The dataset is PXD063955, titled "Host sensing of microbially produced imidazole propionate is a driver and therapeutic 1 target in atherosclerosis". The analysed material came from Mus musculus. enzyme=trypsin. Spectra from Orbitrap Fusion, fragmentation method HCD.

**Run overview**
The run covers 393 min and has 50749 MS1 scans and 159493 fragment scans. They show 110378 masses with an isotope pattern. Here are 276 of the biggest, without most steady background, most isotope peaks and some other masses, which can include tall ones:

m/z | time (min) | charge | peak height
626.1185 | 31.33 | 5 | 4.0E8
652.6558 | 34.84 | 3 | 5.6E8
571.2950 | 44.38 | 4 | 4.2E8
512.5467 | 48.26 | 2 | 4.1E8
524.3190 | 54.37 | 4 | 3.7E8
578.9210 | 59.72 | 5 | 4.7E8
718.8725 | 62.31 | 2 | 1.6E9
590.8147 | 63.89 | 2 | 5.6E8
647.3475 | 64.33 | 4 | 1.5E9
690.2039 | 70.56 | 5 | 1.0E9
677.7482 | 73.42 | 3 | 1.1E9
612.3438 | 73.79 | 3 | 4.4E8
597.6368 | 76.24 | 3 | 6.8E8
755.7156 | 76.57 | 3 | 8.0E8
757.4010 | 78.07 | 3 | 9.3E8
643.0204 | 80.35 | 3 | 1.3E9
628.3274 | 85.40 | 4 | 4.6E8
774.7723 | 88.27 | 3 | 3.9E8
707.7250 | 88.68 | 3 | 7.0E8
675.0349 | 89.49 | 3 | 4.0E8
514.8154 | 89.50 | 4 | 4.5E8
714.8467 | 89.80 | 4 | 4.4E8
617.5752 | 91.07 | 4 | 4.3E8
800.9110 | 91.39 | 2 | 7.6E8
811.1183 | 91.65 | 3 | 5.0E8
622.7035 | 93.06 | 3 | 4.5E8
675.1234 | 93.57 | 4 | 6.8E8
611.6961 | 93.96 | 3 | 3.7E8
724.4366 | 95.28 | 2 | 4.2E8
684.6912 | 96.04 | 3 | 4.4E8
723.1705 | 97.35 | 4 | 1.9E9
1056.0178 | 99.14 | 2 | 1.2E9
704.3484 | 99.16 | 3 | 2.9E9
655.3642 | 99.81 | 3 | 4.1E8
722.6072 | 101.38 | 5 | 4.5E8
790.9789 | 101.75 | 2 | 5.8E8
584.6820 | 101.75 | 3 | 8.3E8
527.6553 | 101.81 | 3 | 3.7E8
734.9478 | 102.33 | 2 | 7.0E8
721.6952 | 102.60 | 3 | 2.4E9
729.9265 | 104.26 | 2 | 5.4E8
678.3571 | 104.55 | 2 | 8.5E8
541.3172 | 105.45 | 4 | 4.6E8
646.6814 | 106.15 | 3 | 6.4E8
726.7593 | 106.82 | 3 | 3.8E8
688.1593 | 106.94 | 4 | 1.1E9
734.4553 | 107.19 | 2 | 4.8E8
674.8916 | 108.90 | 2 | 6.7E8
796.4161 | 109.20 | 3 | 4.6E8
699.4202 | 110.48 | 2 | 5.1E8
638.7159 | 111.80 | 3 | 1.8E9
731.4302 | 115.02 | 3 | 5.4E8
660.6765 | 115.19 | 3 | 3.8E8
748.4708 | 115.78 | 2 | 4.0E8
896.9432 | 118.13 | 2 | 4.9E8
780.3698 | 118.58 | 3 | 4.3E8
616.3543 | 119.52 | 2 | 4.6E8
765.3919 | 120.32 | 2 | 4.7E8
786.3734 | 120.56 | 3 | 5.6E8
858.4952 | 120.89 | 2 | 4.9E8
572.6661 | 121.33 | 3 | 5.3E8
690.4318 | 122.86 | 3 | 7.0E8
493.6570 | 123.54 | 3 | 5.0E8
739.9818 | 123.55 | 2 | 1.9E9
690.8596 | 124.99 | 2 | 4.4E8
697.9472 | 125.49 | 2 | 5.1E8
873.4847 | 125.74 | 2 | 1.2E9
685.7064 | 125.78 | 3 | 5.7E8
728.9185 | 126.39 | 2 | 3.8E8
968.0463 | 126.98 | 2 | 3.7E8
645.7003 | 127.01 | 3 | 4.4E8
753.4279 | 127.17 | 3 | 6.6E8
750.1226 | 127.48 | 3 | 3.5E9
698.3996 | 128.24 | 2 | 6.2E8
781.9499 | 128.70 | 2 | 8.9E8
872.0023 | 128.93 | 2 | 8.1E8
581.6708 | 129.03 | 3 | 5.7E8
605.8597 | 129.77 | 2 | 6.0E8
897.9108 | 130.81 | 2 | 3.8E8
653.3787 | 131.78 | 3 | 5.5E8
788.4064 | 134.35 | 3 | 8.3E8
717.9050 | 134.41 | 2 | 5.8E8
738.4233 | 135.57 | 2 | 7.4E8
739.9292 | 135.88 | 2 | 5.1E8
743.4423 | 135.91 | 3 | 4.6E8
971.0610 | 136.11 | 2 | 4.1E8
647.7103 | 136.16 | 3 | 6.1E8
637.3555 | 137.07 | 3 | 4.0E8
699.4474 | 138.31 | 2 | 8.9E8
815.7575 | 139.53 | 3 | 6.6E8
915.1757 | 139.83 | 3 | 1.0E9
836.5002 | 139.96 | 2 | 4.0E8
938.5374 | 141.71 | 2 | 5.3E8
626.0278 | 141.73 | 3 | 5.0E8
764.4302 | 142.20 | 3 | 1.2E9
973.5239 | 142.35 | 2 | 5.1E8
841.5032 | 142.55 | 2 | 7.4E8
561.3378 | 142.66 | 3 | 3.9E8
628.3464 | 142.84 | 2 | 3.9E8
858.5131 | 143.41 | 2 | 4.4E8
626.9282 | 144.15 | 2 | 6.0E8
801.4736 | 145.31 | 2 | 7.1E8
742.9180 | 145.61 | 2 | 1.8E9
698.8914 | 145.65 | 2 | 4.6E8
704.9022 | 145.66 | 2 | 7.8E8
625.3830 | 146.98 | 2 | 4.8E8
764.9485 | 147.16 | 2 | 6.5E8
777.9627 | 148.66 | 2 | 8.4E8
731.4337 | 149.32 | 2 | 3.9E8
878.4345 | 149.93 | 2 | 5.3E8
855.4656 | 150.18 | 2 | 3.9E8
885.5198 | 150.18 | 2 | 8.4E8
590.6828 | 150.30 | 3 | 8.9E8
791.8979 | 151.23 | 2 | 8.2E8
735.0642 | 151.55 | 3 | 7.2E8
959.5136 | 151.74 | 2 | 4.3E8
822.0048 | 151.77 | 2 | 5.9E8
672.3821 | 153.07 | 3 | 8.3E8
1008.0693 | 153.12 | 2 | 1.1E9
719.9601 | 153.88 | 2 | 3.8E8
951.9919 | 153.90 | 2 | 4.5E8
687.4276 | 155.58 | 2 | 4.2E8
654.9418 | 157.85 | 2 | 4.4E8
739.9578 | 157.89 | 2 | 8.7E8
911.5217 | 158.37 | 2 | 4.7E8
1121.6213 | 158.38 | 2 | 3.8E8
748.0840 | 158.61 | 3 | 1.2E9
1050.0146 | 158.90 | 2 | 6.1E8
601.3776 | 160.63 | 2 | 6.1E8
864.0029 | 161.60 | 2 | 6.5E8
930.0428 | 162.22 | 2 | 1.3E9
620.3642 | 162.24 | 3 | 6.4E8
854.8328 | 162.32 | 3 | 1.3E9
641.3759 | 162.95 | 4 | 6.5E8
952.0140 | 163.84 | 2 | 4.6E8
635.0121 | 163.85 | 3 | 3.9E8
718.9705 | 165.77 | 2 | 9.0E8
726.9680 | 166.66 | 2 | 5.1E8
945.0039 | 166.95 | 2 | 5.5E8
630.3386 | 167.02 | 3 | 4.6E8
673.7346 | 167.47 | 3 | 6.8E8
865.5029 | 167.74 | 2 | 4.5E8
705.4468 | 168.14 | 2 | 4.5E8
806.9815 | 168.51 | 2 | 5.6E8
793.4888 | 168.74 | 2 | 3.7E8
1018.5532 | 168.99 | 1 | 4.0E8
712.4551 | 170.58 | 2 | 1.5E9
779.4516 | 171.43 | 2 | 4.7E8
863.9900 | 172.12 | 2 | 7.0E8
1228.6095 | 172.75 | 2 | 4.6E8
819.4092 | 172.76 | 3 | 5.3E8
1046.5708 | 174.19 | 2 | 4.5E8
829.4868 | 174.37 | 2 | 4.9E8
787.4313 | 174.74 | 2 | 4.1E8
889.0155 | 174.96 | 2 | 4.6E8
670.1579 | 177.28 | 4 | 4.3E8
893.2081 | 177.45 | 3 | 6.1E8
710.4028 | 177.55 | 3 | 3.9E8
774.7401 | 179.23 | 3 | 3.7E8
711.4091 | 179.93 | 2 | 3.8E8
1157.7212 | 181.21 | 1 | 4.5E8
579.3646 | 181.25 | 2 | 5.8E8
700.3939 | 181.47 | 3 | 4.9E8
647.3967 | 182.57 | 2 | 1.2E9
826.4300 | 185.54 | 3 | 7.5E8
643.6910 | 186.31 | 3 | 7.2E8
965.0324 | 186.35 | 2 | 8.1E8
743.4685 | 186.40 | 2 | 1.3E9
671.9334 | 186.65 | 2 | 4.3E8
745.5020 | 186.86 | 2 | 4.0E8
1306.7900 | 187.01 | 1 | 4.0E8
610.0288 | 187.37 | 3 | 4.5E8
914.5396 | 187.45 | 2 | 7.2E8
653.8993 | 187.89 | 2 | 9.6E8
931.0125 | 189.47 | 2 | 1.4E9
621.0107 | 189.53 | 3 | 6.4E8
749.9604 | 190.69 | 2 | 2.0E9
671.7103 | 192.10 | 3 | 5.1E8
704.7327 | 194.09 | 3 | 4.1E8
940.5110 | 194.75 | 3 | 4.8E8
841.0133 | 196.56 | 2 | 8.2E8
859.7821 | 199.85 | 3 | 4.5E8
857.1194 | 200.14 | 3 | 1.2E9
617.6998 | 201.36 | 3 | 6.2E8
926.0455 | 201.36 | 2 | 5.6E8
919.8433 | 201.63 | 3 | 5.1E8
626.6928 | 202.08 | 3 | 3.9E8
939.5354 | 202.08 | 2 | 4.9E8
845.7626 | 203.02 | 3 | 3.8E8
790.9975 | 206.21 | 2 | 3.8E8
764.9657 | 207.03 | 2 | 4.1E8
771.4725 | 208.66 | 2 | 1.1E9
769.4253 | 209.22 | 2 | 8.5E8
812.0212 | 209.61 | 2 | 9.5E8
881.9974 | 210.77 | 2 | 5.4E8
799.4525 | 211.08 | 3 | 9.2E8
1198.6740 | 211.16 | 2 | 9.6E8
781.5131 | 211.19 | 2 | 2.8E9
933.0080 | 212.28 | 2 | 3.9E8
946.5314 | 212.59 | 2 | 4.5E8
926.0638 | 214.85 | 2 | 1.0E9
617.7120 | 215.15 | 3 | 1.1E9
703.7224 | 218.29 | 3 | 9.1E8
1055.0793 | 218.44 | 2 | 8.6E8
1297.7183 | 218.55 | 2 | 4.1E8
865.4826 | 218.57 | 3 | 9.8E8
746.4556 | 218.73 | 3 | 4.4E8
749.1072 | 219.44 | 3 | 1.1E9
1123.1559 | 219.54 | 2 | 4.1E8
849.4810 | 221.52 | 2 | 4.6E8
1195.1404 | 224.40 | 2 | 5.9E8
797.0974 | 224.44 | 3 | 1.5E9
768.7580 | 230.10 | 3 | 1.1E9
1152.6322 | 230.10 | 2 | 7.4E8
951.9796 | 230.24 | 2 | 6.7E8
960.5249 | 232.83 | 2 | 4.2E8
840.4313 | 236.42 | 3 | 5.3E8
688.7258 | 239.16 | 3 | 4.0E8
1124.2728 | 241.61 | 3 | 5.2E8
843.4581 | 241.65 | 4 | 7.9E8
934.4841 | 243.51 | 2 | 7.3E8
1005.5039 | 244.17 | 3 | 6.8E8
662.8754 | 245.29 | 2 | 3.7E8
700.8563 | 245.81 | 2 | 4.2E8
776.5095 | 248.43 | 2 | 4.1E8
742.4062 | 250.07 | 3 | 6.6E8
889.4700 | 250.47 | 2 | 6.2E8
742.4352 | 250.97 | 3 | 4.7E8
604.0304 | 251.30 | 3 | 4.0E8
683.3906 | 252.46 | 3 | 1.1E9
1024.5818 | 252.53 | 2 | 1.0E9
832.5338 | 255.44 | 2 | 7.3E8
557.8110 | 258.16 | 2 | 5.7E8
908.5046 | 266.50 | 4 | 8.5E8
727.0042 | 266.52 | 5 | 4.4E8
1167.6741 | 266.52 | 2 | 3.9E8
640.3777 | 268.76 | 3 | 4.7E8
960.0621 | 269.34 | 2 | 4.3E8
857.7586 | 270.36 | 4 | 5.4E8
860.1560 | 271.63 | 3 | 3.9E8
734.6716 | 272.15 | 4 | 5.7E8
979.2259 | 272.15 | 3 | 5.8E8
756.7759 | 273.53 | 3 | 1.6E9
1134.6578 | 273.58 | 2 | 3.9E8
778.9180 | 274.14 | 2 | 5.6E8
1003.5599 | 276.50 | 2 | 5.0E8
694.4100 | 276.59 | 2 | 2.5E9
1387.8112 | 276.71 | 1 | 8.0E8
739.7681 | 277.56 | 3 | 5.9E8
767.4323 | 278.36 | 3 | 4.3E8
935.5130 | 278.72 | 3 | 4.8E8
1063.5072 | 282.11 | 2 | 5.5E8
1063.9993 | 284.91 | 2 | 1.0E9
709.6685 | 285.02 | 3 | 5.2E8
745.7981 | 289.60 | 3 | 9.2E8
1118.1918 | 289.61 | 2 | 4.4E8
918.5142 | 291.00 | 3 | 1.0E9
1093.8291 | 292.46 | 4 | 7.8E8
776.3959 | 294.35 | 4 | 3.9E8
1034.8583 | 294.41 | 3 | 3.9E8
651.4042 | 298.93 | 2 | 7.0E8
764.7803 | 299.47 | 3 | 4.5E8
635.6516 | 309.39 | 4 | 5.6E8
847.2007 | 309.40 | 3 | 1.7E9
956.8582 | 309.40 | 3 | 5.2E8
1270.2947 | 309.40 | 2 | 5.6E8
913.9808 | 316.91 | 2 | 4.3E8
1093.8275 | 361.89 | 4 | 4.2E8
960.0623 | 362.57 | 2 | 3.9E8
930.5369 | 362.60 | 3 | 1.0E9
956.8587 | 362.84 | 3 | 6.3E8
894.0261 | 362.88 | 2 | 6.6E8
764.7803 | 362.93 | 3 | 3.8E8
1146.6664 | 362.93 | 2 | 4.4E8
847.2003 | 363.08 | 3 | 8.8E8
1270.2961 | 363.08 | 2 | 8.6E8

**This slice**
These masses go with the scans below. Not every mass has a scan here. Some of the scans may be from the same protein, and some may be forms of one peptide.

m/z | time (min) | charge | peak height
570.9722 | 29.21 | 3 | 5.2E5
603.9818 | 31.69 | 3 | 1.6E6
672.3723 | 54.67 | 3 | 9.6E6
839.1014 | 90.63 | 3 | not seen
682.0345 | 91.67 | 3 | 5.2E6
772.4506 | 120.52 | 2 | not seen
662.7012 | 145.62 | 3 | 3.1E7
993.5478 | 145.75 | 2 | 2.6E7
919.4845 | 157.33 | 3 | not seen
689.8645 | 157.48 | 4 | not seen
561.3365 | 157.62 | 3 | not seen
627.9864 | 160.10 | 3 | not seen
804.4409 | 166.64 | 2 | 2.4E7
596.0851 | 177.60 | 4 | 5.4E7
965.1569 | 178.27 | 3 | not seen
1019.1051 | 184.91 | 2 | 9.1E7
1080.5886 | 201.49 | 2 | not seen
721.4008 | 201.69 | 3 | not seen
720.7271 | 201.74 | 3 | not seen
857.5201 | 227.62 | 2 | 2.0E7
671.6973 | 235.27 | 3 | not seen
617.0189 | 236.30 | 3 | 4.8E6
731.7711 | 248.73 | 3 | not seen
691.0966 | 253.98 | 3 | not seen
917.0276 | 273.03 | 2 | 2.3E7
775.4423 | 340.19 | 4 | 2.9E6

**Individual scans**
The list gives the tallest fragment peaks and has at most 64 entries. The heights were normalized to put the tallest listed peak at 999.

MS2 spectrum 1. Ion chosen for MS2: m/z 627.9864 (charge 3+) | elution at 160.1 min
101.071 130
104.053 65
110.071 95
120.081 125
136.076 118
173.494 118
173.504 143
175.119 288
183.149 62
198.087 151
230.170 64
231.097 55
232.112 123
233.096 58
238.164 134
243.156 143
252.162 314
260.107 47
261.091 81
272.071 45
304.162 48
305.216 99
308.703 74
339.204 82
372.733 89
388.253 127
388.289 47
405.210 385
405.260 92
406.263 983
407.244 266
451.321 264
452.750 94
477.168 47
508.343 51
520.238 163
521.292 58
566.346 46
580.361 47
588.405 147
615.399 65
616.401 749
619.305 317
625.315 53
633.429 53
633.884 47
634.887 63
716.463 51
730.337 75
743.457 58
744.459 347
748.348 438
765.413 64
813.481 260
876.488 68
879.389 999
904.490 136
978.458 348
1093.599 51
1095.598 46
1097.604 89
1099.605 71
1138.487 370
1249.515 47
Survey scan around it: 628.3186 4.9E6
Peptide: [TMTpro]-TPLQC[Carbamidomethyl]VMEVDTER, 99%
What each peak is: 101.071 imm Q; 104.053 imm M; 175.119 y1; 231.097 internal-TE; 232.112 internal-C[Carbamidomethyl]V-CO; 233.096 internal-ME-CO; 260.107 internal-C[Carbamidomethyl]V; 261.091 internal-ME; 304.162 y2; 305.216 tag ion; 339.204 internal-PLQ; 405.210 y3; 406.263 b1; 520.238 y4; 588.405 a3; 616.401 b3; 619.305 y5; 716.463 a4; 730.337 y6-H2O; 744.459 b4; 748.348 y6; 876.488 a5; 879.389 y7; 904.490 b5; 978.458 y8; 1138.487 y9; 1249.515 y10-NH3

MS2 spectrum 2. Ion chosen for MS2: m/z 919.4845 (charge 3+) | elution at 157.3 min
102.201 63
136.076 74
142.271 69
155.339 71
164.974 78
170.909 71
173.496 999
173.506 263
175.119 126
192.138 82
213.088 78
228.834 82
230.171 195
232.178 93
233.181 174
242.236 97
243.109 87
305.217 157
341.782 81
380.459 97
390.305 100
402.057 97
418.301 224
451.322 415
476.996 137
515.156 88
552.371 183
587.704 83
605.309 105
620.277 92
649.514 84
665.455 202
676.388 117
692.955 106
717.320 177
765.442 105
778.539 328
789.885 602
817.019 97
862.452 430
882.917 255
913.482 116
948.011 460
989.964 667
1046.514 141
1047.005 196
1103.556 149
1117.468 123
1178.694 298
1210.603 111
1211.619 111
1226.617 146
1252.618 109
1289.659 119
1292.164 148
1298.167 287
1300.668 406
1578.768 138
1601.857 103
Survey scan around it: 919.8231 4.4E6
Peptide: [TMTpro]-IEEAN[Deamidated]GRETTGDGEVDLLTK[TMTpro], 90%
What each peak is: 305.217 tag ion; 390.305 a1; 418.301 b1; 451.322 y1; 552.371 y2; 665.455 y3; 676.388 b3; 778.539 y4; 789.885 b12^2+; 862.452 b5; 882.917 b14^2+; 913.482 precursor-H2O^3+; 948.011 y15^2+; 989.964 b16^2+; 1046.514 b17^2+; 1178.694 y8; 1578.768 b12

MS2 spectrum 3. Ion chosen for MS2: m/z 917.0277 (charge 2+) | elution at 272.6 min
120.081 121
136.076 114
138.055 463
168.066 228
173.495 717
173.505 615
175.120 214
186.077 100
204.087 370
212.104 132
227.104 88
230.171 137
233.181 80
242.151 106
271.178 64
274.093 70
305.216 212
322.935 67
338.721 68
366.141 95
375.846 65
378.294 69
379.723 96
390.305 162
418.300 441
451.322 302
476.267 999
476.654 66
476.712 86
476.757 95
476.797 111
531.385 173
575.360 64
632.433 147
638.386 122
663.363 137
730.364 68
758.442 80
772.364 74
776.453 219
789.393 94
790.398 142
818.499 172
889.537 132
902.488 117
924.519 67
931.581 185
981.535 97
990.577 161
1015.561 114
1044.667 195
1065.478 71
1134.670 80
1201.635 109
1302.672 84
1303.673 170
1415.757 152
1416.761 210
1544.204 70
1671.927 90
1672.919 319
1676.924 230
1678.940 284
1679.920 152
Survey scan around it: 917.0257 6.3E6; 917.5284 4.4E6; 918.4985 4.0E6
Peptide: [TMTpro]-LLTGELLPTDGMIR, 99%
What each peak is: 175.120 y1; 271.178 y2-NH3; 305.216 tag ion; 390.305 a1; 418.300 b1; 476.267 y4; 531.385 b2; 632.433 b3; 772.364 y7-NH3; 789.393 y7; 818.499 b5; 902.488 y8; 931.581 b6; 1015.561 y9; 1044.667 b7; 1201.635 y11; 1302.672 y12; 1415.757 y13; 1416.761 y13 13C

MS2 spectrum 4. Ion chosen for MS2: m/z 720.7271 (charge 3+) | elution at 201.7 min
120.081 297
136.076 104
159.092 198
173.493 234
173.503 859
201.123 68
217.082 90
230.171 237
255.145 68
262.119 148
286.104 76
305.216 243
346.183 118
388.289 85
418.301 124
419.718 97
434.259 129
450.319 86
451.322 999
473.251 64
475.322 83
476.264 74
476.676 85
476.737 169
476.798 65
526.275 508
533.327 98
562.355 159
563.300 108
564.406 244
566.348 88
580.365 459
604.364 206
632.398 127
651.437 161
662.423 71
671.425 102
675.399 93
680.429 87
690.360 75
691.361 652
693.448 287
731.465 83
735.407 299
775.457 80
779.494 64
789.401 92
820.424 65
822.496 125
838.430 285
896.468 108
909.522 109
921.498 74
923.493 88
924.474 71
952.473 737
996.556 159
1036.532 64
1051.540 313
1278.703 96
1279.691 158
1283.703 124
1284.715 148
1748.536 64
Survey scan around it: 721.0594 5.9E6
Peptide: [TMTpro]-EEQFNVLSSELEK[TMTpro], 99%
What each peak is: 120.081 imm F; 201.123 internal-LS; 217.082 internal-SE; 262.119 internal-FN; 305.216 tag ion; 434.259 b1; 451.322 y1; 562.355 y2-H2O; 563.300 b2; 580.365 y2; 691.361 b3; 693.448 y3; 820.424 b4-H2O; 822.496 y4; 838.430 b4; 909.522 y5; 924.474 a5; 952.473 b5; 996.556 y6; 1051.540 b6

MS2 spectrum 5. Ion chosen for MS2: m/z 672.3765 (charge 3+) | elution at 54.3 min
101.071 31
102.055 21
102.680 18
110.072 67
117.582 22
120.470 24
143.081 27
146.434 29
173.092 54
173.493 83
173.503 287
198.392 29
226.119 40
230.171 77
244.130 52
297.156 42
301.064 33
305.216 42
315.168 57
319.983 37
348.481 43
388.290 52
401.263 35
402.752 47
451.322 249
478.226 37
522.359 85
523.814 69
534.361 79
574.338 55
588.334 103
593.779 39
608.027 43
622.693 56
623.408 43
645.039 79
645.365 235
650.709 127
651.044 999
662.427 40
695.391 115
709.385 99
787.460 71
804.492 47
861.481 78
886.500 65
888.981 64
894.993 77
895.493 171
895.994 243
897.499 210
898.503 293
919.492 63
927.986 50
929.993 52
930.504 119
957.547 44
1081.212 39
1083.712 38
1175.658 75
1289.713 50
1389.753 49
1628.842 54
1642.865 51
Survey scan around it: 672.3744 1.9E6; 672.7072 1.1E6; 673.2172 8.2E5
Peptide: [TMTpro]-TRLELEENQM[Oxidation]K[TMTpro], 99%
What each peak is: 101.071 imm Q; 102.055 imm E; 305.216 tag ion; 402.752 b4^2+; 451.322 y1; 523.814 b6^2+; 534.361 a2; 588.334 b7^2+; 645.365 b8^2+; 651.044 precursor-CH4SO^3+; 709.385 b9^2+; 787.460 b4-NH3; 804.492 b4; 1175.658 b7; 1289.713 b8; 1389.753 y9-CH4SO

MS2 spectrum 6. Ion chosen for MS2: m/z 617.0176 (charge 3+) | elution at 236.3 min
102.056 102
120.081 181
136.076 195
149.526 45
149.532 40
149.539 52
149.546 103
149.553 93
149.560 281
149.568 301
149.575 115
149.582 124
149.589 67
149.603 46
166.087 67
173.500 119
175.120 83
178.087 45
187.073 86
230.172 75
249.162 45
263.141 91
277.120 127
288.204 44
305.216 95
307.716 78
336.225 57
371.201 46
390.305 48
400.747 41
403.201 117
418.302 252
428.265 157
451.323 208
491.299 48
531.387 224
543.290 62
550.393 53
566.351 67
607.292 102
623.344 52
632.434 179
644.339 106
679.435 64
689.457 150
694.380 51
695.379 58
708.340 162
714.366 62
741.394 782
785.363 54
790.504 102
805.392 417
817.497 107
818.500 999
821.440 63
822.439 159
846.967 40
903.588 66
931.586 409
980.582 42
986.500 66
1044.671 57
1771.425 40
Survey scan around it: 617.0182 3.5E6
Relative to scan 3, this peptide measures about 15.99 Da heavier. Recurring here: scan 3's b1, b2, b3, b5, b6, b7 and y1. Shifted by that mass: that scan's y7 to 805.392.
Peptide: [TMTpro]-LLTGELLPTDGM[Oxidation]IR, 99%
What each peak is: 102.056 imm E; 175.120 y1; 288.204 y2; 305.216 tag ion; 371.201 y7-CH4SO^2+; 390.305 a1; 403.201 y7^2+; 418.302 b1; 428.265 y4-CH4SO; 531.387 b2; 543.290 y5-CH4SO; 607.292 y5; 632.434 b3; 644.339 y6-CH4SO; 689.457 b4; 708.340 y6; 741.394 y7-CH4SO; 790.504 a5; 805.392 y7; 818.500 b5; 903.588 a6; 931.586 b6; 1044.671 b7

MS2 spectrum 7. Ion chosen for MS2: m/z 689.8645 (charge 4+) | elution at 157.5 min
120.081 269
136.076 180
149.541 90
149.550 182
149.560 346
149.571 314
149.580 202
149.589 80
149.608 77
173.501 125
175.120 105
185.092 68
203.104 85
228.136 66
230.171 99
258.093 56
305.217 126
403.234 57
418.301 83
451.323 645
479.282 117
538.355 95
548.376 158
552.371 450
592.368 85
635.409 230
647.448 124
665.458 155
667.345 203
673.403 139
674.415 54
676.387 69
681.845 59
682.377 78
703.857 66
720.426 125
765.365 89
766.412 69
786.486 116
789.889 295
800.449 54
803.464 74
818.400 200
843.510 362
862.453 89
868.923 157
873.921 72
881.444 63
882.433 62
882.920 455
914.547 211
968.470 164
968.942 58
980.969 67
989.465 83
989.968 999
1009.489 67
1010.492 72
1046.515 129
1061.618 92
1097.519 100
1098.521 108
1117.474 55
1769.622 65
Same neutral mass as scan 2, at another charge and at about the same time. Shared peaks include that scan's b5, b12^2+, b14^2+, b16^2+, b17^2+, y1, y2 and y3.
Peptide: [TMTpro]-IEEAN[Deamidated]GRETTGDGEVDLLTK[TMTpro], 98%
What each peak is: 305.217 tag ion; 418.301 b1; 451.323 y1; 552.371 y2; 647.448 y3-H2O; 665.458 y3; 676.387 b3; 703.857 b10^2+; 789.889 b12^2+; 818.400 b13^2+; 862.453 b5; 873.921 b14-H2O^2+; 882.920 b14^2+; 980.969 b16-H2O^2+; 989.968 b16^2+; 1046.515 b17^2+

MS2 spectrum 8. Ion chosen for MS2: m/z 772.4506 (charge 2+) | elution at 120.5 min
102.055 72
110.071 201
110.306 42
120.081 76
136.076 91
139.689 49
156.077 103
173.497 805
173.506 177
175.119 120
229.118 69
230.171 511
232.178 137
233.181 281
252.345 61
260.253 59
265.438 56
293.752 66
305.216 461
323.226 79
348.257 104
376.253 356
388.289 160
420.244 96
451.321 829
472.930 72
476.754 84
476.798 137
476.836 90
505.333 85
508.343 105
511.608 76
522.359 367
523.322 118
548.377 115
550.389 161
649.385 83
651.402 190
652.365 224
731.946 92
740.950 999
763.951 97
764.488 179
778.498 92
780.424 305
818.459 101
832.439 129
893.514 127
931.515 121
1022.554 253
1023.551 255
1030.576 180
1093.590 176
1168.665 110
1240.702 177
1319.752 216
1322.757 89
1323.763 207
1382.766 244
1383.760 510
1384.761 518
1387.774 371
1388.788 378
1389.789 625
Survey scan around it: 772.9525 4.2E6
Peptide: [TMTpro]-AFEQLEAK[TMTpro], 99%
What each peak is: 102.055 imm E; 120.081 imm F; 305.216 tag ion; 348.257 a1; 376.253 b1; 451.321 y1; 505.333 y2-NH3; 522.359 y2; 523.322 b2; 651.402 y3; 652.365 b3; 764.488 y4; 780.424 b4; 893.514 b5; 1022.554 b6; 1023.551 b6 13C; 1093.590 b7; 1168.665 y7

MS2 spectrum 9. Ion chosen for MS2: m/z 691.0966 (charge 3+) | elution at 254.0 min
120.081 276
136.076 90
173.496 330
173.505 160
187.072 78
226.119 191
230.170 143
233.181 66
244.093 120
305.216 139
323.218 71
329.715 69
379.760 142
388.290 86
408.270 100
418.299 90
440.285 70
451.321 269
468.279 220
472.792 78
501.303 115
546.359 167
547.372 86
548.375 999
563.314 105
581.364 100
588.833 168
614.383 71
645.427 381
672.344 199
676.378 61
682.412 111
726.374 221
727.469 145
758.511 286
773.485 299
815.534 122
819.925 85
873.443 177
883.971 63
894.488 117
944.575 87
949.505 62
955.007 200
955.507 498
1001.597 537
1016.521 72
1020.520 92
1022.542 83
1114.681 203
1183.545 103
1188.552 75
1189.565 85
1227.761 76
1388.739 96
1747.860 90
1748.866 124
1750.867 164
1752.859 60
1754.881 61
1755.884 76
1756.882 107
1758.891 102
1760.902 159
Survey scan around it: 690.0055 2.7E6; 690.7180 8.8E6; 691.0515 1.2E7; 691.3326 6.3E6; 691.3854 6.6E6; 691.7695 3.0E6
Peptide: [TMTpro]-LARQAQSK[TMTpro]EK[TMTpro], 90%
What each peak is: 305.216 tag ion; 323.218 b3^2+; 418.299 b1; 451.321 y1; 614.383 y5^2+; 1227.761 y5

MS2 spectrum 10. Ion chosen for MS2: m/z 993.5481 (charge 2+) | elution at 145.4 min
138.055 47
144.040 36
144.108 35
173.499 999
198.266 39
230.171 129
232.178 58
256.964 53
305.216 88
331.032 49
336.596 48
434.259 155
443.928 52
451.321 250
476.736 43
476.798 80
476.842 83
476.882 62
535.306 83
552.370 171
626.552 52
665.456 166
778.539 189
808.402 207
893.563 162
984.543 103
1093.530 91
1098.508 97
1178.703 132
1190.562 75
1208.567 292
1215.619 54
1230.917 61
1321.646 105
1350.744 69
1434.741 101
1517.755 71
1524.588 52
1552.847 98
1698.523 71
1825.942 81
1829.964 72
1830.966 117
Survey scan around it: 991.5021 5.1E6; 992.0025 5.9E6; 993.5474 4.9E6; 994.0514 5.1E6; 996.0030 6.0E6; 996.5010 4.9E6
Compared with scan 7, this peptide measures about 770.35 Da lighter. Shared peaks include scan 7's y1, y2 and y3.
Peptide: [TMTpro]-ETTGDGEVDLLTK[TMTpro], 99%
What each peak is: 305.216 tag ion; 434.259 b1; 451.321 y1; 535.306 b2; 552.370 y2; 665.456 y3; 778.539 y4; 808.402 b5; 893.563 y5; 984.543 precursor-H2O^2+; 1093.530 b8; 1178.703 y8; 1190.562 b9-H2O; 1208.567 b9; 1321.646 b10; 1350.744 y10; 1434.741 b11; 1517.755 b12-H2O; 1552.847 y12

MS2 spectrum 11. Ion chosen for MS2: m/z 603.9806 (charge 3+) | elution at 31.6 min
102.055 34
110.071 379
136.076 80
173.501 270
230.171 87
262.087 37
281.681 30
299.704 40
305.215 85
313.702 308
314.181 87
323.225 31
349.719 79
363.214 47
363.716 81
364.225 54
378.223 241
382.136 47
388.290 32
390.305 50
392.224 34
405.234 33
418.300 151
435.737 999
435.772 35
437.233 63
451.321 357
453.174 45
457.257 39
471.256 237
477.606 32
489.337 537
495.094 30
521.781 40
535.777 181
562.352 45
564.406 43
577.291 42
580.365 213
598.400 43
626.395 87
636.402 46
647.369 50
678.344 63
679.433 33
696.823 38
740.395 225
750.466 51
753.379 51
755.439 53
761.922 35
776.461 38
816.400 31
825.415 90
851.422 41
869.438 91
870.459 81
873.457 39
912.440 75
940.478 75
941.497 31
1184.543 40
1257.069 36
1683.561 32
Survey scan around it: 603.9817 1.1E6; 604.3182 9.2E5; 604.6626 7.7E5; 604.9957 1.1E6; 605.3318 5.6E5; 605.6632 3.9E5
Peptide: [TMTpro]-LAHEDAEC[Carbamidomethyl]EK[TMTpro], 99%
What each peak is: 102.055 imm E; 110.071 imm H; 281.681 y2-H2O^2+; 305.215 tag ion; 313.702 b3^2+; 378.223 b4^2+; 382.136 internal-HED; 390.305 a1; 418.300 b1; 435.737 b5^2+; 451.321 y1; 453.174 internal-AHED; 471.256 b6^2+; 489.337 b2; 535.777 b7^2+; 562.352 y2-H2O; 580.365 y2; 598.400 a3; 626.395 b3; 696.823 y9^2+; 740.395 y3; 755.439 b4; 851.422 y4-H2O; 869.438 y4; 870.459 b5; 940.478 y5; 941.497 b6; 1184.543 y7

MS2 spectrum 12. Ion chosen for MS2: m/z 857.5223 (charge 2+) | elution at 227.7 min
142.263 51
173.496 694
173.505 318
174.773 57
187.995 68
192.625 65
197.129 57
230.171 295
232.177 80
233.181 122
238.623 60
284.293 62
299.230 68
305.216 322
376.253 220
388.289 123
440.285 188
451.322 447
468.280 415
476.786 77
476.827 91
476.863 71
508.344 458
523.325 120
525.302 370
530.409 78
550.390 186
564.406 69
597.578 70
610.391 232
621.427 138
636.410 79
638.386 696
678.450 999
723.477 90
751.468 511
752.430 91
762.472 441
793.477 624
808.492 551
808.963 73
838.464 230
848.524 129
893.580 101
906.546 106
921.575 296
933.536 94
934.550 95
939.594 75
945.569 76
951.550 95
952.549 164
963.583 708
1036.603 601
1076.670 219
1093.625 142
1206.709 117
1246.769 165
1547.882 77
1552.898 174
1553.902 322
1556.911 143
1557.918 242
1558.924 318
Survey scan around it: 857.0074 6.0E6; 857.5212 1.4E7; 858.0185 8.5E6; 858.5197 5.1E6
Peptide: [TMTpro]-YGLIGLN[Deamidated]GIGK[TMTpro], 99%
What each peak is: 305.216 tag ion; 440.285 a1; 451.322 y1; 468.280 b1; 508.344 y2; 525.302 b2; 610.391 a3; 621.427 y3; 638.386 b3; 678.450 y4; 723.477 a4; 751.468 b4; 793.477 y5; 808.492 b5; 848.524 precursor-H2O^2+; 893.580 a6; 921.575 b6; 963.583 y7; 1036.603 b7; 1076.670 y8; 1093.625 b8; 1206.709 b9; 1246.769 y10

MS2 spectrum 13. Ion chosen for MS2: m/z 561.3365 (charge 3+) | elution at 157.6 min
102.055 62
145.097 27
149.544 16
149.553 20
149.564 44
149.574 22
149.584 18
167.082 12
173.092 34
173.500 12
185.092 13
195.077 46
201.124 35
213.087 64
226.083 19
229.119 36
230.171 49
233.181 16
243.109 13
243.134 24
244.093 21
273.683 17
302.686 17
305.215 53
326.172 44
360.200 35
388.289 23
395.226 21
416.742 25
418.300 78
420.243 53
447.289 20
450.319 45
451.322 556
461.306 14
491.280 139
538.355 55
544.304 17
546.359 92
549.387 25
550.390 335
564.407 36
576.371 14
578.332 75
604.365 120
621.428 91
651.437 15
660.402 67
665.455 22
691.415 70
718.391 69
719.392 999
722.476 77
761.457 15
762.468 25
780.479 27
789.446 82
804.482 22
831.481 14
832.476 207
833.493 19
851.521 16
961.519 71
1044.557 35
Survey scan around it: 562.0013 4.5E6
Peptide: [TMTpro]-LQNELDTLK[TMTpro], 99%
What each peak is: 102.055 imm E; 305.215 tag ion; 418.300 b1; 447.289 y5^2+; 451.322 y1; 546.359 b2; 564.407 y2; 660.402 b3; 665.455 y3; 762.468 y4-H2O; 780.479 y4; 789.446 b4

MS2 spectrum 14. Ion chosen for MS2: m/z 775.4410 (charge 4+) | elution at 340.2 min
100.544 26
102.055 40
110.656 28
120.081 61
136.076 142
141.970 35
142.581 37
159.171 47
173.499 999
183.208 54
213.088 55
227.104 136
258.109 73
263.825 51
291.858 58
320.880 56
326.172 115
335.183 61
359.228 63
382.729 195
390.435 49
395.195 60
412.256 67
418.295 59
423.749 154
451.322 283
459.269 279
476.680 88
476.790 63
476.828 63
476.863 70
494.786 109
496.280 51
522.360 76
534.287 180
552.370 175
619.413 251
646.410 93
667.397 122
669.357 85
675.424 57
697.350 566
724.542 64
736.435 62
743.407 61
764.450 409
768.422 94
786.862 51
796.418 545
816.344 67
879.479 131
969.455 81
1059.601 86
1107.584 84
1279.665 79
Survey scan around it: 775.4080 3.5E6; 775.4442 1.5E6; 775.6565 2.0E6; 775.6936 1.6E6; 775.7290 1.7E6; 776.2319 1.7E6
Peptide: [TMTpro]-EVLAEAAAILEPVGLQEEAELPAK[TMTpro], 60%
What each peak is: 102.055 imm E; 451.322 y1; 522.360 y2; 619.413 y3; 646.410 b3; 1059.601 b8

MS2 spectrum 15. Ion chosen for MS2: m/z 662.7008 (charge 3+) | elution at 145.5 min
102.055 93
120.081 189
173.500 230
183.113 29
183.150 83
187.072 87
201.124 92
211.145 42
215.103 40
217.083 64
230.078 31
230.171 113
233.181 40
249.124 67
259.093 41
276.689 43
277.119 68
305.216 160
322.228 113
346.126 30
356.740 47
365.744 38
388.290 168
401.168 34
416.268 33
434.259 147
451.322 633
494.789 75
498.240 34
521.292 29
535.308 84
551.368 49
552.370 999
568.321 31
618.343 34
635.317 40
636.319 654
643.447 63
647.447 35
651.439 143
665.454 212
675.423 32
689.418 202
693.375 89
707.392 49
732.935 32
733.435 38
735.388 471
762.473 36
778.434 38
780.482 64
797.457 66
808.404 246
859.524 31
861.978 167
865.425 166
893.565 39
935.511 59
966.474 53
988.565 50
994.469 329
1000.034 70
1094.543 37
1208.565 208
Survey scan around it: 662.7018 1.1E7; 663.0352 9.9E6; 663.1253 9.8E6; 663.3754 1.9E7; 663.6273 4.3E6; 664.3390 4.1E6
Same neutral mass as scan 10, in a different charge state and at about the same time. Shared peaks include that scan's b1, b2, b5, b9, y1, y2, y3 and y5.
Peptide: [TMTpro]-ETTGDGEVDLLTK[TMTpro], 99%
What each peak is: 102.055 imm E; 187.072 internal-GE; 215.103 internal-VD; 230.078 internal-GDG; 276.689 y2^2+; 305.216 tag ion; 401.168 internal-DGEV; 434.259 b1; 451.322 y1; 535.308 b2; 552.370 y2; 618.343 b3-H2O; 647.447 y3-H2O; 665.454 y3; 693.375 b4; 808.404 b5; 865.425 b6; 893.565 y5; 966.474 a7; 994.469 b7; 1208.565 b9
Another precursor seems to contribute: [TMTpro]-ESDVPLK[TMTpro]SEEFEVTK[TMTpro], 4+, precursor 663.13. Ions: 521.292 b2; 636.319 b3; 651.439 y3; 735.388 b4; 780.482 y4

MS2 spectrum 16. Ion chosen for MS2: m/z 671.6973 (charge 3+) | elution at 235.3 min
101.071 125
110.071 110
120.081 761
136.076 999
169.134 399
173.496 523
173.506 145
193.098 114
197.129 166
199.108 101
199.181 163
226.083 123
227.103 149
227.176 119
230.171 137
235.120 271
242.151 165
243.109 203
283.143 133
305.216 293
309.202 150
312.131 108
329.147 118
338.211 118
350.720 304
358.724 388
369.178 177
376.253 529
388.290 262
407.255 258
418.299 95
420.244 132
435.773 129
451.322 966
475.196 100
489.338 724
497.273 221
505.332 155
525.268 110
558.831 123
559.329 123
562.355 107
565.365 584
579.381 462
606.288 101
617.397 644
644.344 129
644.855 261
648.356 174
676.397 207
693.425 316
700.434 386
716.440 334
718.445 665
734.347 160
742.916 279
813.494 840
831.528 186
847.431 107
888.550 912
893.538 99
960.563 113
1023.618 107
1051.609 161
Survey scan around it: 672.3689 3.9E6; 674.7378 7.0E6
Peptide: NQSYLQLLC[Carbamidomethyl]SLQNK[TMTpro], 99%
What each peak is: 101.071 imm Q; 136.076 imm Y; 226.083 b2-NH3; 243.109 b2; 305.216 tag ion; 312.131 b3-H2O; 451.322 y1; 475.196 b4-H2O; 565.365 y2; 606.288 b5; 676.397 y3-NH3; 693.425 y3; 734.347 b6; 847.431 b7; 893.538 y5

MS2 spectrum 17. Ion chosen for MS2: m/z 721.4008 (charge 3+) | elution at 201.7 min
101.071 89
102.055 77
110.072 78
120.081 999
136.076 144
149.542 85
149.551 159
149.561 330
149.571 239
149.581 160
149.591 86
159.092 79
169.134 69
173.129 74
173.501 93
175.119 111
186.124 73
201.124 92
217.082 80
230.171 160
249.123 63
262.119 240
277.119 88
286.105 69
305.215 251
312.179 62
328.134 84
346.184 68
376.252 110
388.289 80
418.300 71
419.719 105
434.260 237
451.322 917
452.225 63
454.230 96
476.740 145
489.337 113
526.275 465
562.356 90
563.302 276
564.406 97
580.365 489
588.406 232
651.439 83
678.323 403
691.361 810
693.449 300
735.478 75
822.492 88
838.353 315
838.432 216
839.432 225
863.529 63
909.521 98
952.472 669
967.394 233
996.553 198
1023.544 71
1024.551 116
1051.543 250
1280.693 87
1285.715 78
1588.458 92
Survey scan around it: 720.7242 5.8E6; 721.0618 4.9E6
Peptide: [TMTpro]-EEQFNVLSSELEK[TMTpro] with an M+2 precursor, 90%
What each peak is: 101.071 imm Q; 102.055 imm E; 120.081 imm F; 173.129 internal-LS-CO; 201.124 internal-LS; 217.082 internal-SE; 262.119 internal-FN; 305.215 tag ion; 434.260 b1; 451.322 y1; 562.356 y2-H2O; 563.302 b2; 580.365 y2; 691.361 b3; 693.449 y3; 822.492 y4; 838.432 b4; 839.432 b4 13C; 909.521 y5; 952.472 b5; 996.553 y6; 1023.544 a6; 1024.551 a6 13C; 1051.543 b6

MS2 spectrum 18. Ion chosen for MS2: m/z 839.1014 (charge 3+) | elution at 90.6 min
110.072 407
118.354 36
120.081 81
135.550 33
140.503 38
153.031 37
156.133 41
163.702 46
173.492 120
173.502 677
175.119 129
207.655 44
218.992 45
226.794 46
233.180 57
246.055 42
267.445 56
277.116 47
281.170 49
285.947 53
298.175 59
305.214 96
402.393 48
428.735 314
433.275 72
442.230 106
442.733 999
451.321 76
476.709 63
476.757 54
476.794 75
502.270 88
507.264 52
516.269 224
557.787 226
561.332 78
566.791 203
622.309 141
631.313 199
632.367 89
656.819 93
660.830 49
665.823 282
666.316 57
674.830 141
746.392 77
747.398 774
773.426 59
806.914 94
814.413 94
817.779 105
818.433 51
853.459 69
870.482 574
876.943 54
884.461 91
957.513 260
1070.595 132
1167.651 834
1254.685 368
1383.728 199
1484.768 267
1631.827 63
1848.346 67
Peptide: [TMTpro]-GAQADHFTESPLSPGSQVQVR, 99%
What each peak is: 110.072 imm H; 120.081 imm F; 175.119 y1; 298.175 internal-SPL; 305.214 tag ion; 433.275 b2; 442.733 b6^2+; 507.264 b7-H2O^2+; 516.269 b7^2+; 557.787 b8-H2O^2+; 561.332 b3; 566.791 b8^2+; 622.309 b9-H2O^2+; 631.313 b9^2+; 632.367 b4; 665.823 b10-H2O^2+; 666.316 b10-NH3^2+; 674.830 b10^2+; 747.398 b5; 773.426 y7; 814.413 b13-H2O^2+; 853.459 y8-NH3; 870.482 y8; 884.461 b6; 957.513 y9; 1070.595 y10; 1167.651 y11; 1254.685 y12; 1383.728 y13; 1484.768 y14

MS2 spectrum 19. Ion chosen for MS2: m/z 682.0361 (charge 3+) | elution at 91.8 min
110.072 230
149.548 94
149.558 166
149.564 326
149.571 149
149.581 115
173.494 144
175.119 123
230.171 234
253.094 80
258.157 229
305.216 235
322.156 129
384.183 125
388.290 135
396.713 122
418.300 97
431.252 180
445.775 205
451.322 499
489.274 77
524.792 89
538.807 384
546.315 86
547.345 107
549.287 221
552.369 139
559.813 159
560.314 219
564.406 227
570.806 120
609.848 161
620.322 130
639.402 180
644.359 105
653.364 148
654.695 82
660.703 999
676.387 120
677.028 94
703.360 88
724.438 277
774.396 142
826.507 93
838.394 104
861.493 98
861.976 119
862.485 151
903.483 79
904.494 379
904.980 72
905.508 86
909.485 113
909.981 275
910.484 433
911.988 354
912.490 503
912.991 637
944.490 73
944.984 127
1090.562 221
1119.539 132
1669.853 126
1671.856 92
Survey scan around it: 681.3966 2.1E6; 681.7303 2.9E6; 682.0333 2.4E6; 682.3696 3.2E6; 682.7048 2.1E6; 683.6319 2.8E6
Peptide: [TMTpro]-LEELDADK[TMTpro]AEM[Oxidation]R, 90%
What each peak is: 175.119 y1; 258.157 y2-CH4SO; 305.216 tag ion; 322.156 y2; 418.300 b1; 538.807 y7-CH4SO^2+; 547.345 b2; 570.806 y7^2+; 660.703 precursor-CH4SO^3+; 676.387 b3; 861.976 b10^2+; 862.485 b10^2+ 13C; 904.494 b5; 1090.562 b7

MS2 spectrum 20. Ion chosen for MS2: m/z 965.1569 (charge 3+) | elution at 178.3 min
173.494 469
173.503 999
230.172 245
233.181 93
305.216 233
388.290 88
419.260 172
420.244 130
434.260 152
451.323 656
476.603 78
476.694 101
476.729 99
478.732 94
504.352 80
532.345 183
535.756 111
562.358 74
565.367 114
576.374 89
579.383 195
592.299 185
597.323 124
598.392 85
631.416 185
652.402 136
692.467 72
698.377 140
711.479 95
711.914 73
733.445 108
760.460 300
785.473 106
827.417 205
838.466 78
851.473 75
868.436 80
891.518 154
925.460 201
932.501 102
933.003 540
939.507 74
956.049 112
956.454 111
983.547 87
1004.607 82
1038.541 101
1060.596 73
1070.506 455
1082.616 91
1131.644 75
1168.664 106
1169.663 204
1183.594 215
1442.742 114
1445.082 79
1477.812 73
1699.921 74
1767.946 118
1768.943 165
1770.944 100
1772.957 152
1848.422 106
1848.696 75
Peptide: [TMTpro]-EFTTTVVSC[Carbamidomethyl]SPAELQTDASGGK[TMTpro], 90%
What each peak is: 305.216 tag ion; 434.260 b1; 451.323 y1; 565.367 y3; 652.402 y4; 838.466 y6; 939.507 y7; 983.547 b6; 1082.616 b7
Another precursor seems to contribute: [TMTpro]-EYTEENIQLVADGC[Carbamidomethyl]C[Carbamidomethyl]NLQK[TMTpro], 3+, precursor 964.82. Ions: 579.383 y2; 597.323 b2; 692.467 y3; 698.377 b3; 827.417 b4; 956.454 b5; 1070.506 b6; 1183.594 b7

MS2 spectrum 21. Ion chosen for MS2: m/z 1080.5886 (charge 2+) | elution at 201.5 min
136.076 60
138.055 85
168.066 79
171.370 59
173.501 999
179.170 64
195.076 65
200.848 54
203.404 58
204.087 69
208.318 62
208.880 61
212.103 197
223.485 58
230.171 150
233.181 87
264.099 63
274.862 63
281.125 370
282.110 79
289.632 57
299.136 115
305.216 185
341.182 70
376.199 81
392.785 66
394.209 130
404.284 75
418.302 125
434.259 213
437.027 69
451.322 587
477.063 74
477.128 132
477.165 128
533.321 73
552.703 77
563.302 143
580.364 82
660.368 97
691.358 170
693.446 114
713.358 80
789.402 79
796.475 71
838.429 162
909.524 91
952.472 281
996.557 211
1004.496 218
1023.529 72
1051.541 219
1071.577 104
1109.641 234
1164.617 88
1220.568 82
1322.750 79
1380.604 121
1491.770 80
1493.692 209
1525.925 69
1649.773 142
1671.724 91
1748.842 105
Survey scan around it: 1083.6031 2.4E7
The same neutral mass as scan 4, at another charge and at about the same time. The peaks in common include scan 4's b4, b5, b6, y1, y2, y3, y5 and y6.
Peptide: [TMTpro]-EEQFNVLSSELEK[TMTpro], 99%
What each peak is: 305.216 tag ion; 434.259 b1; 451.322 y1; 563.302 b2; 580.364 y2; 691.358 b3; 693.446 y3; 838.429 b4; 909.524 y5; 952.472 b5; 996.557 y6; 1051.541 b6; 1071.577 precursor-H2O^2+; 1109.641 y7; 1164.617 b7; 1322.750 y9

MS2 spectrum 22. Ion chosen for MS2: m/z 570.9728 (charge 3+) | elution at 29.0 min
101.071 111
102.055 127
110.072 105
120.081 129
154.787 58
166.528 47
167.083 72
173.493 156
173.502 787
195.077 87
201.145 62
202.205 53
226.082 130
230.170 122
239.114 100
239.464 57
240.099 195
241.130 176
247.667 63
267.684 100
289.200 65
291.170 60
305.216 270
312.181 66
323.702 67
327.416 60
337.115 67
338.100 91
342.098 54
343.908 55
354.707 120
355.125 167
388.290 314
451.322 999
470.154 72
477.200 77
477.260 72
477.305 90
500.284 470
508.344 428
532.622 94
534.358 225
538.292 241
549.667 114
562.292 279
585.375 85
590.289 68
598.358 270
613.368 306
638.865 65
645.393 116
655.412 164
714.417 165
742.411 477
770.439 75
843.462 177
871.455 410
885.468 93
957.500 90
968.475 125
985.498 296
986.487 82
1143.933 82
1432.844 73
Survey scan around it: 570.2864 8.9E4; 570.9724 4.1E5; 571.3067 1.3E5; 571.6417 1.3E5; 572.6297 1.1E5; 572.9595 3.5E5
Against scan 5, this peptide measures about 304.21 Da lighter. The peaks in common include that scan's y1. Moved by the same mass: scan 5's b4 to 500.284, b7 to 871.455, b8 to 985.498.
Peptide: TRLELEENQM[Oxidation]K[TMTpro], 99%
What each peak is: 101.071 imm Q; 102.055 imm E; 241.130 b2-NH3; 291.170 y2-NH3^2+; 305.216 tag ion; 451.322 y1; 500.284 b4; 534.358 y2-CH4SO; 585.375 a5; 598.358 y2; 613.368 b5; 714.417 a6; 742.411 b6; 843.462 a7; 871.455 b7; 957.500 a8; 968.475 b8-NH3; 985.498 b8

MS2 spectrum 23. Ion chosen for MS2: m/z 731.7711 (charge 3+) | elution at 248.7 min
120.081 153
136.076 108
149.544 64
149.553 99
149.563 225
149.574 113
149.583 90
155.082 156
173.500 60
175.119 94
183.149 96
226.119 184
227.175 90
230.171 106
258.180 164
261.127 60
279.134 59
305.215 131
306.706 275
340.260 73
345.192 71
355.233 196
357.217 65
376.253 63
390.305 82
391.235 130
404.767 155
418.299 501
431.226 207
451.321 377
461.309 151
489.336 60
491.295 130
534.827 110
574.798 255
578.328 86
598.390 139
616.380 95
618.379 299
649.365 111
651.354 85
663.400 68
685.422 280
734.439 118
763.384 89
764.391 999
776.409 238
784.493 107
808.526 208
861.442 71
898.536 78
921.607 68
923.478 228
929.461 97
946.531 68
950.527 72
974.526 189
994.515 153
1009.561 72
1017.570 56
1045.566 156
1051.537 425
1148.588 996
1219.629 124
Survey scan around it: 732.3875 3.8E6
Peptide: [TMTpro]-IPPPVIM[Oxidation]VQNVSFK[TMTpro], 99%
What each peak is: 120.081 imm F; 305.215 tag ion; 390.305 a1; 418.299 b1; 451.321 y1; 598.390 y2; 685.422 y3; 784.493 y4; 808.526 b5; 898.536 y5; 921.607 b6; 1009.561 y6-NH3
Another precursor seems to contribute: [TMTpro]-WSADPLAPGAFC[Carbamidomethyl]TQIVR, 3+, precursor 731.72. Ions: 175.119 y1; 578.328 b2; 616.380 y5; 649.365 b3; 764.391 b4; 776.409 y6; 861.442 b5; 923.478 y7; 974.526 b6; 994.515 y8; 1045.566 b7; 1051.537 y9; 1148.588 y10; 1219.629 y11

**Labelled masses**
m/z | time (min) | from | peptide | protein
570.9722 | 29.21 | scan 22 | TRLELEENQM[Oxidation]K[TMTpro] | Abcf2
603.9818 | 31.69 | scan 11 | [TMTpro]-LAHEDAEC[Carbamidomethyl]EK[TMTpro] | Abcf2
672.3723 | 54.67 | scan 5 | [TMTpro]-TRLELEENQM[Oxidation]K[TMTpro] | Abcf2
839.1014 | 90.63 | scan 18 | [TMTpro]-GAQADHFTESPLSPGSQVQVR | Aarsd1
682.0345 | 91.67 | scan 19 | [TMTpro]-LEELDADK[TMTpro]AEM[Oxidation]R | Abcf2
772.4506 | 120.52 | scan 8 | [TMTpro]-AFEQLEAK[TMTpro] | Zwint
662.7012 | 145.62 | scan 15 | [TMTpro]-ETTGDGEVDLLTK[TMTpro] | Abcf2
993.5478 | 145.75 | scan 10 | [TMTpro]-ETTGDGEVDLLTK[TMTpro] | Abcf2
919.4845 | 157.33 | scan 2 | [TMTpro]-IEEAN[Deamidated]GRETTGDGEVDLLTK[TMTpro] | Abcf2
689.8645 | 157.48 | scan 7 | [TMTpro]-IEEAN[Deamidated]GRETTGDGEVDLLTK[TMTpro] | Abcf2
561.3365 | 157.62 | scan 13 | [TMTpro]-LQNELDTLK[TMTpro] | Clip1
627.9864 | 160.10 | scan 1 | [TMTpro]-TPLQC[Carbamidomethyl]VMEVDTER | Abcf2
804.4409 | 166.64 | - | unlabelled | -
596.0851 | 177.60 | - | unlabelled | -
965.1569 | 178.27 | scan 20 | [TMTpro]-EFTTTVVSC[Carbamidomethyl]SPAELQTDASGGK[TMTpro] | Aarsd1
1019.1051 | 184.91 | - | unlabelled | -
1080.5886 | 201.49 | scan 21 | [TMTpro]-EEQFNVLSSELEK[TMTpro] | Clip1
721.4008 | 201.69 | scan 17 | [TMTpro]-EEQFNVLSSELEK[TMTpro] with an M+2 precursor | Clip1
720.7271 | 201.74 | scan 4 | [TMTpro]-EEQFNVLSSELEK[TMTpro] | Clip1
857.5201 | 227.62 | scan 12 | [TMTpro]-YGLIGLN[Deamidated]GIGK[TMTpro] | Abcf2
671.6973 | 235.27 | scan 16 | NQSYLQLLC[Carbamidomethyl]SLQNK[TMTpro] | Zwint
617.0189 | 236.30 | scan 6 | [TMTpro]-LLTGELLPTDGM[Oxidation]IR | Abcf2
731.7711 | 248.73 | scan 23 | [TMTpro]-IPPPVIM[Oxidation]VQNVSFK[TMTpro] | Abcf2
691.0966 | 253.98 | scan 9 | [TMTpro]-LARQAQSK[TMTpro]EK[TMTpro] | Abcf2
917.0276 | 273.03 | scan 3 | [TMTpro]-LLTGELLPTDGMIR | Abcf2
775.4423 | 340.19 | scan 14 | [TMTpro]-EVLAEAAAILEPVGLQEEAELPAK[TMTpro] (uncertain) | Zwint, if the peptide is right

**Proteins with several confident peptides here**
- Scans 1, 2, 3, 5, 6, 7, 9, 10, 11, 12, 15, 19, 22 and 23: 10 peptides of ATP-binding cassette sub-family F member 2 (Abcf2, Q99LE6). These scans cover residues 44-63, 119-129, 162-174, 184-193, 201-212, 321-331, 357-366, 396-409 and 447-460 of its 628 residues.
- Scans 4, 13, 17 and 21: 2 peptides of CAP-Gly domain-containing linker protein 1 (Clip1, Q922J3). These scans cover residues 838-850 and 1072-1080 of its 1391 residues.
- Scans 8 and 16: 2 peptides of Outer kinetochore KNL1 complex subunit ZWINT (Zwint, Q9CQU5). These scans cover residues 140-147 and 214-227 of its 252 residues. Scan 14 may belong here too.
- Scans 18 and 20: 2 peptides of Alanyl-tRNA editing protein Aarsd1 (Aarsd1, Q3THG9). These scans cover residues 13-34 and 76-96 of its 412 residues.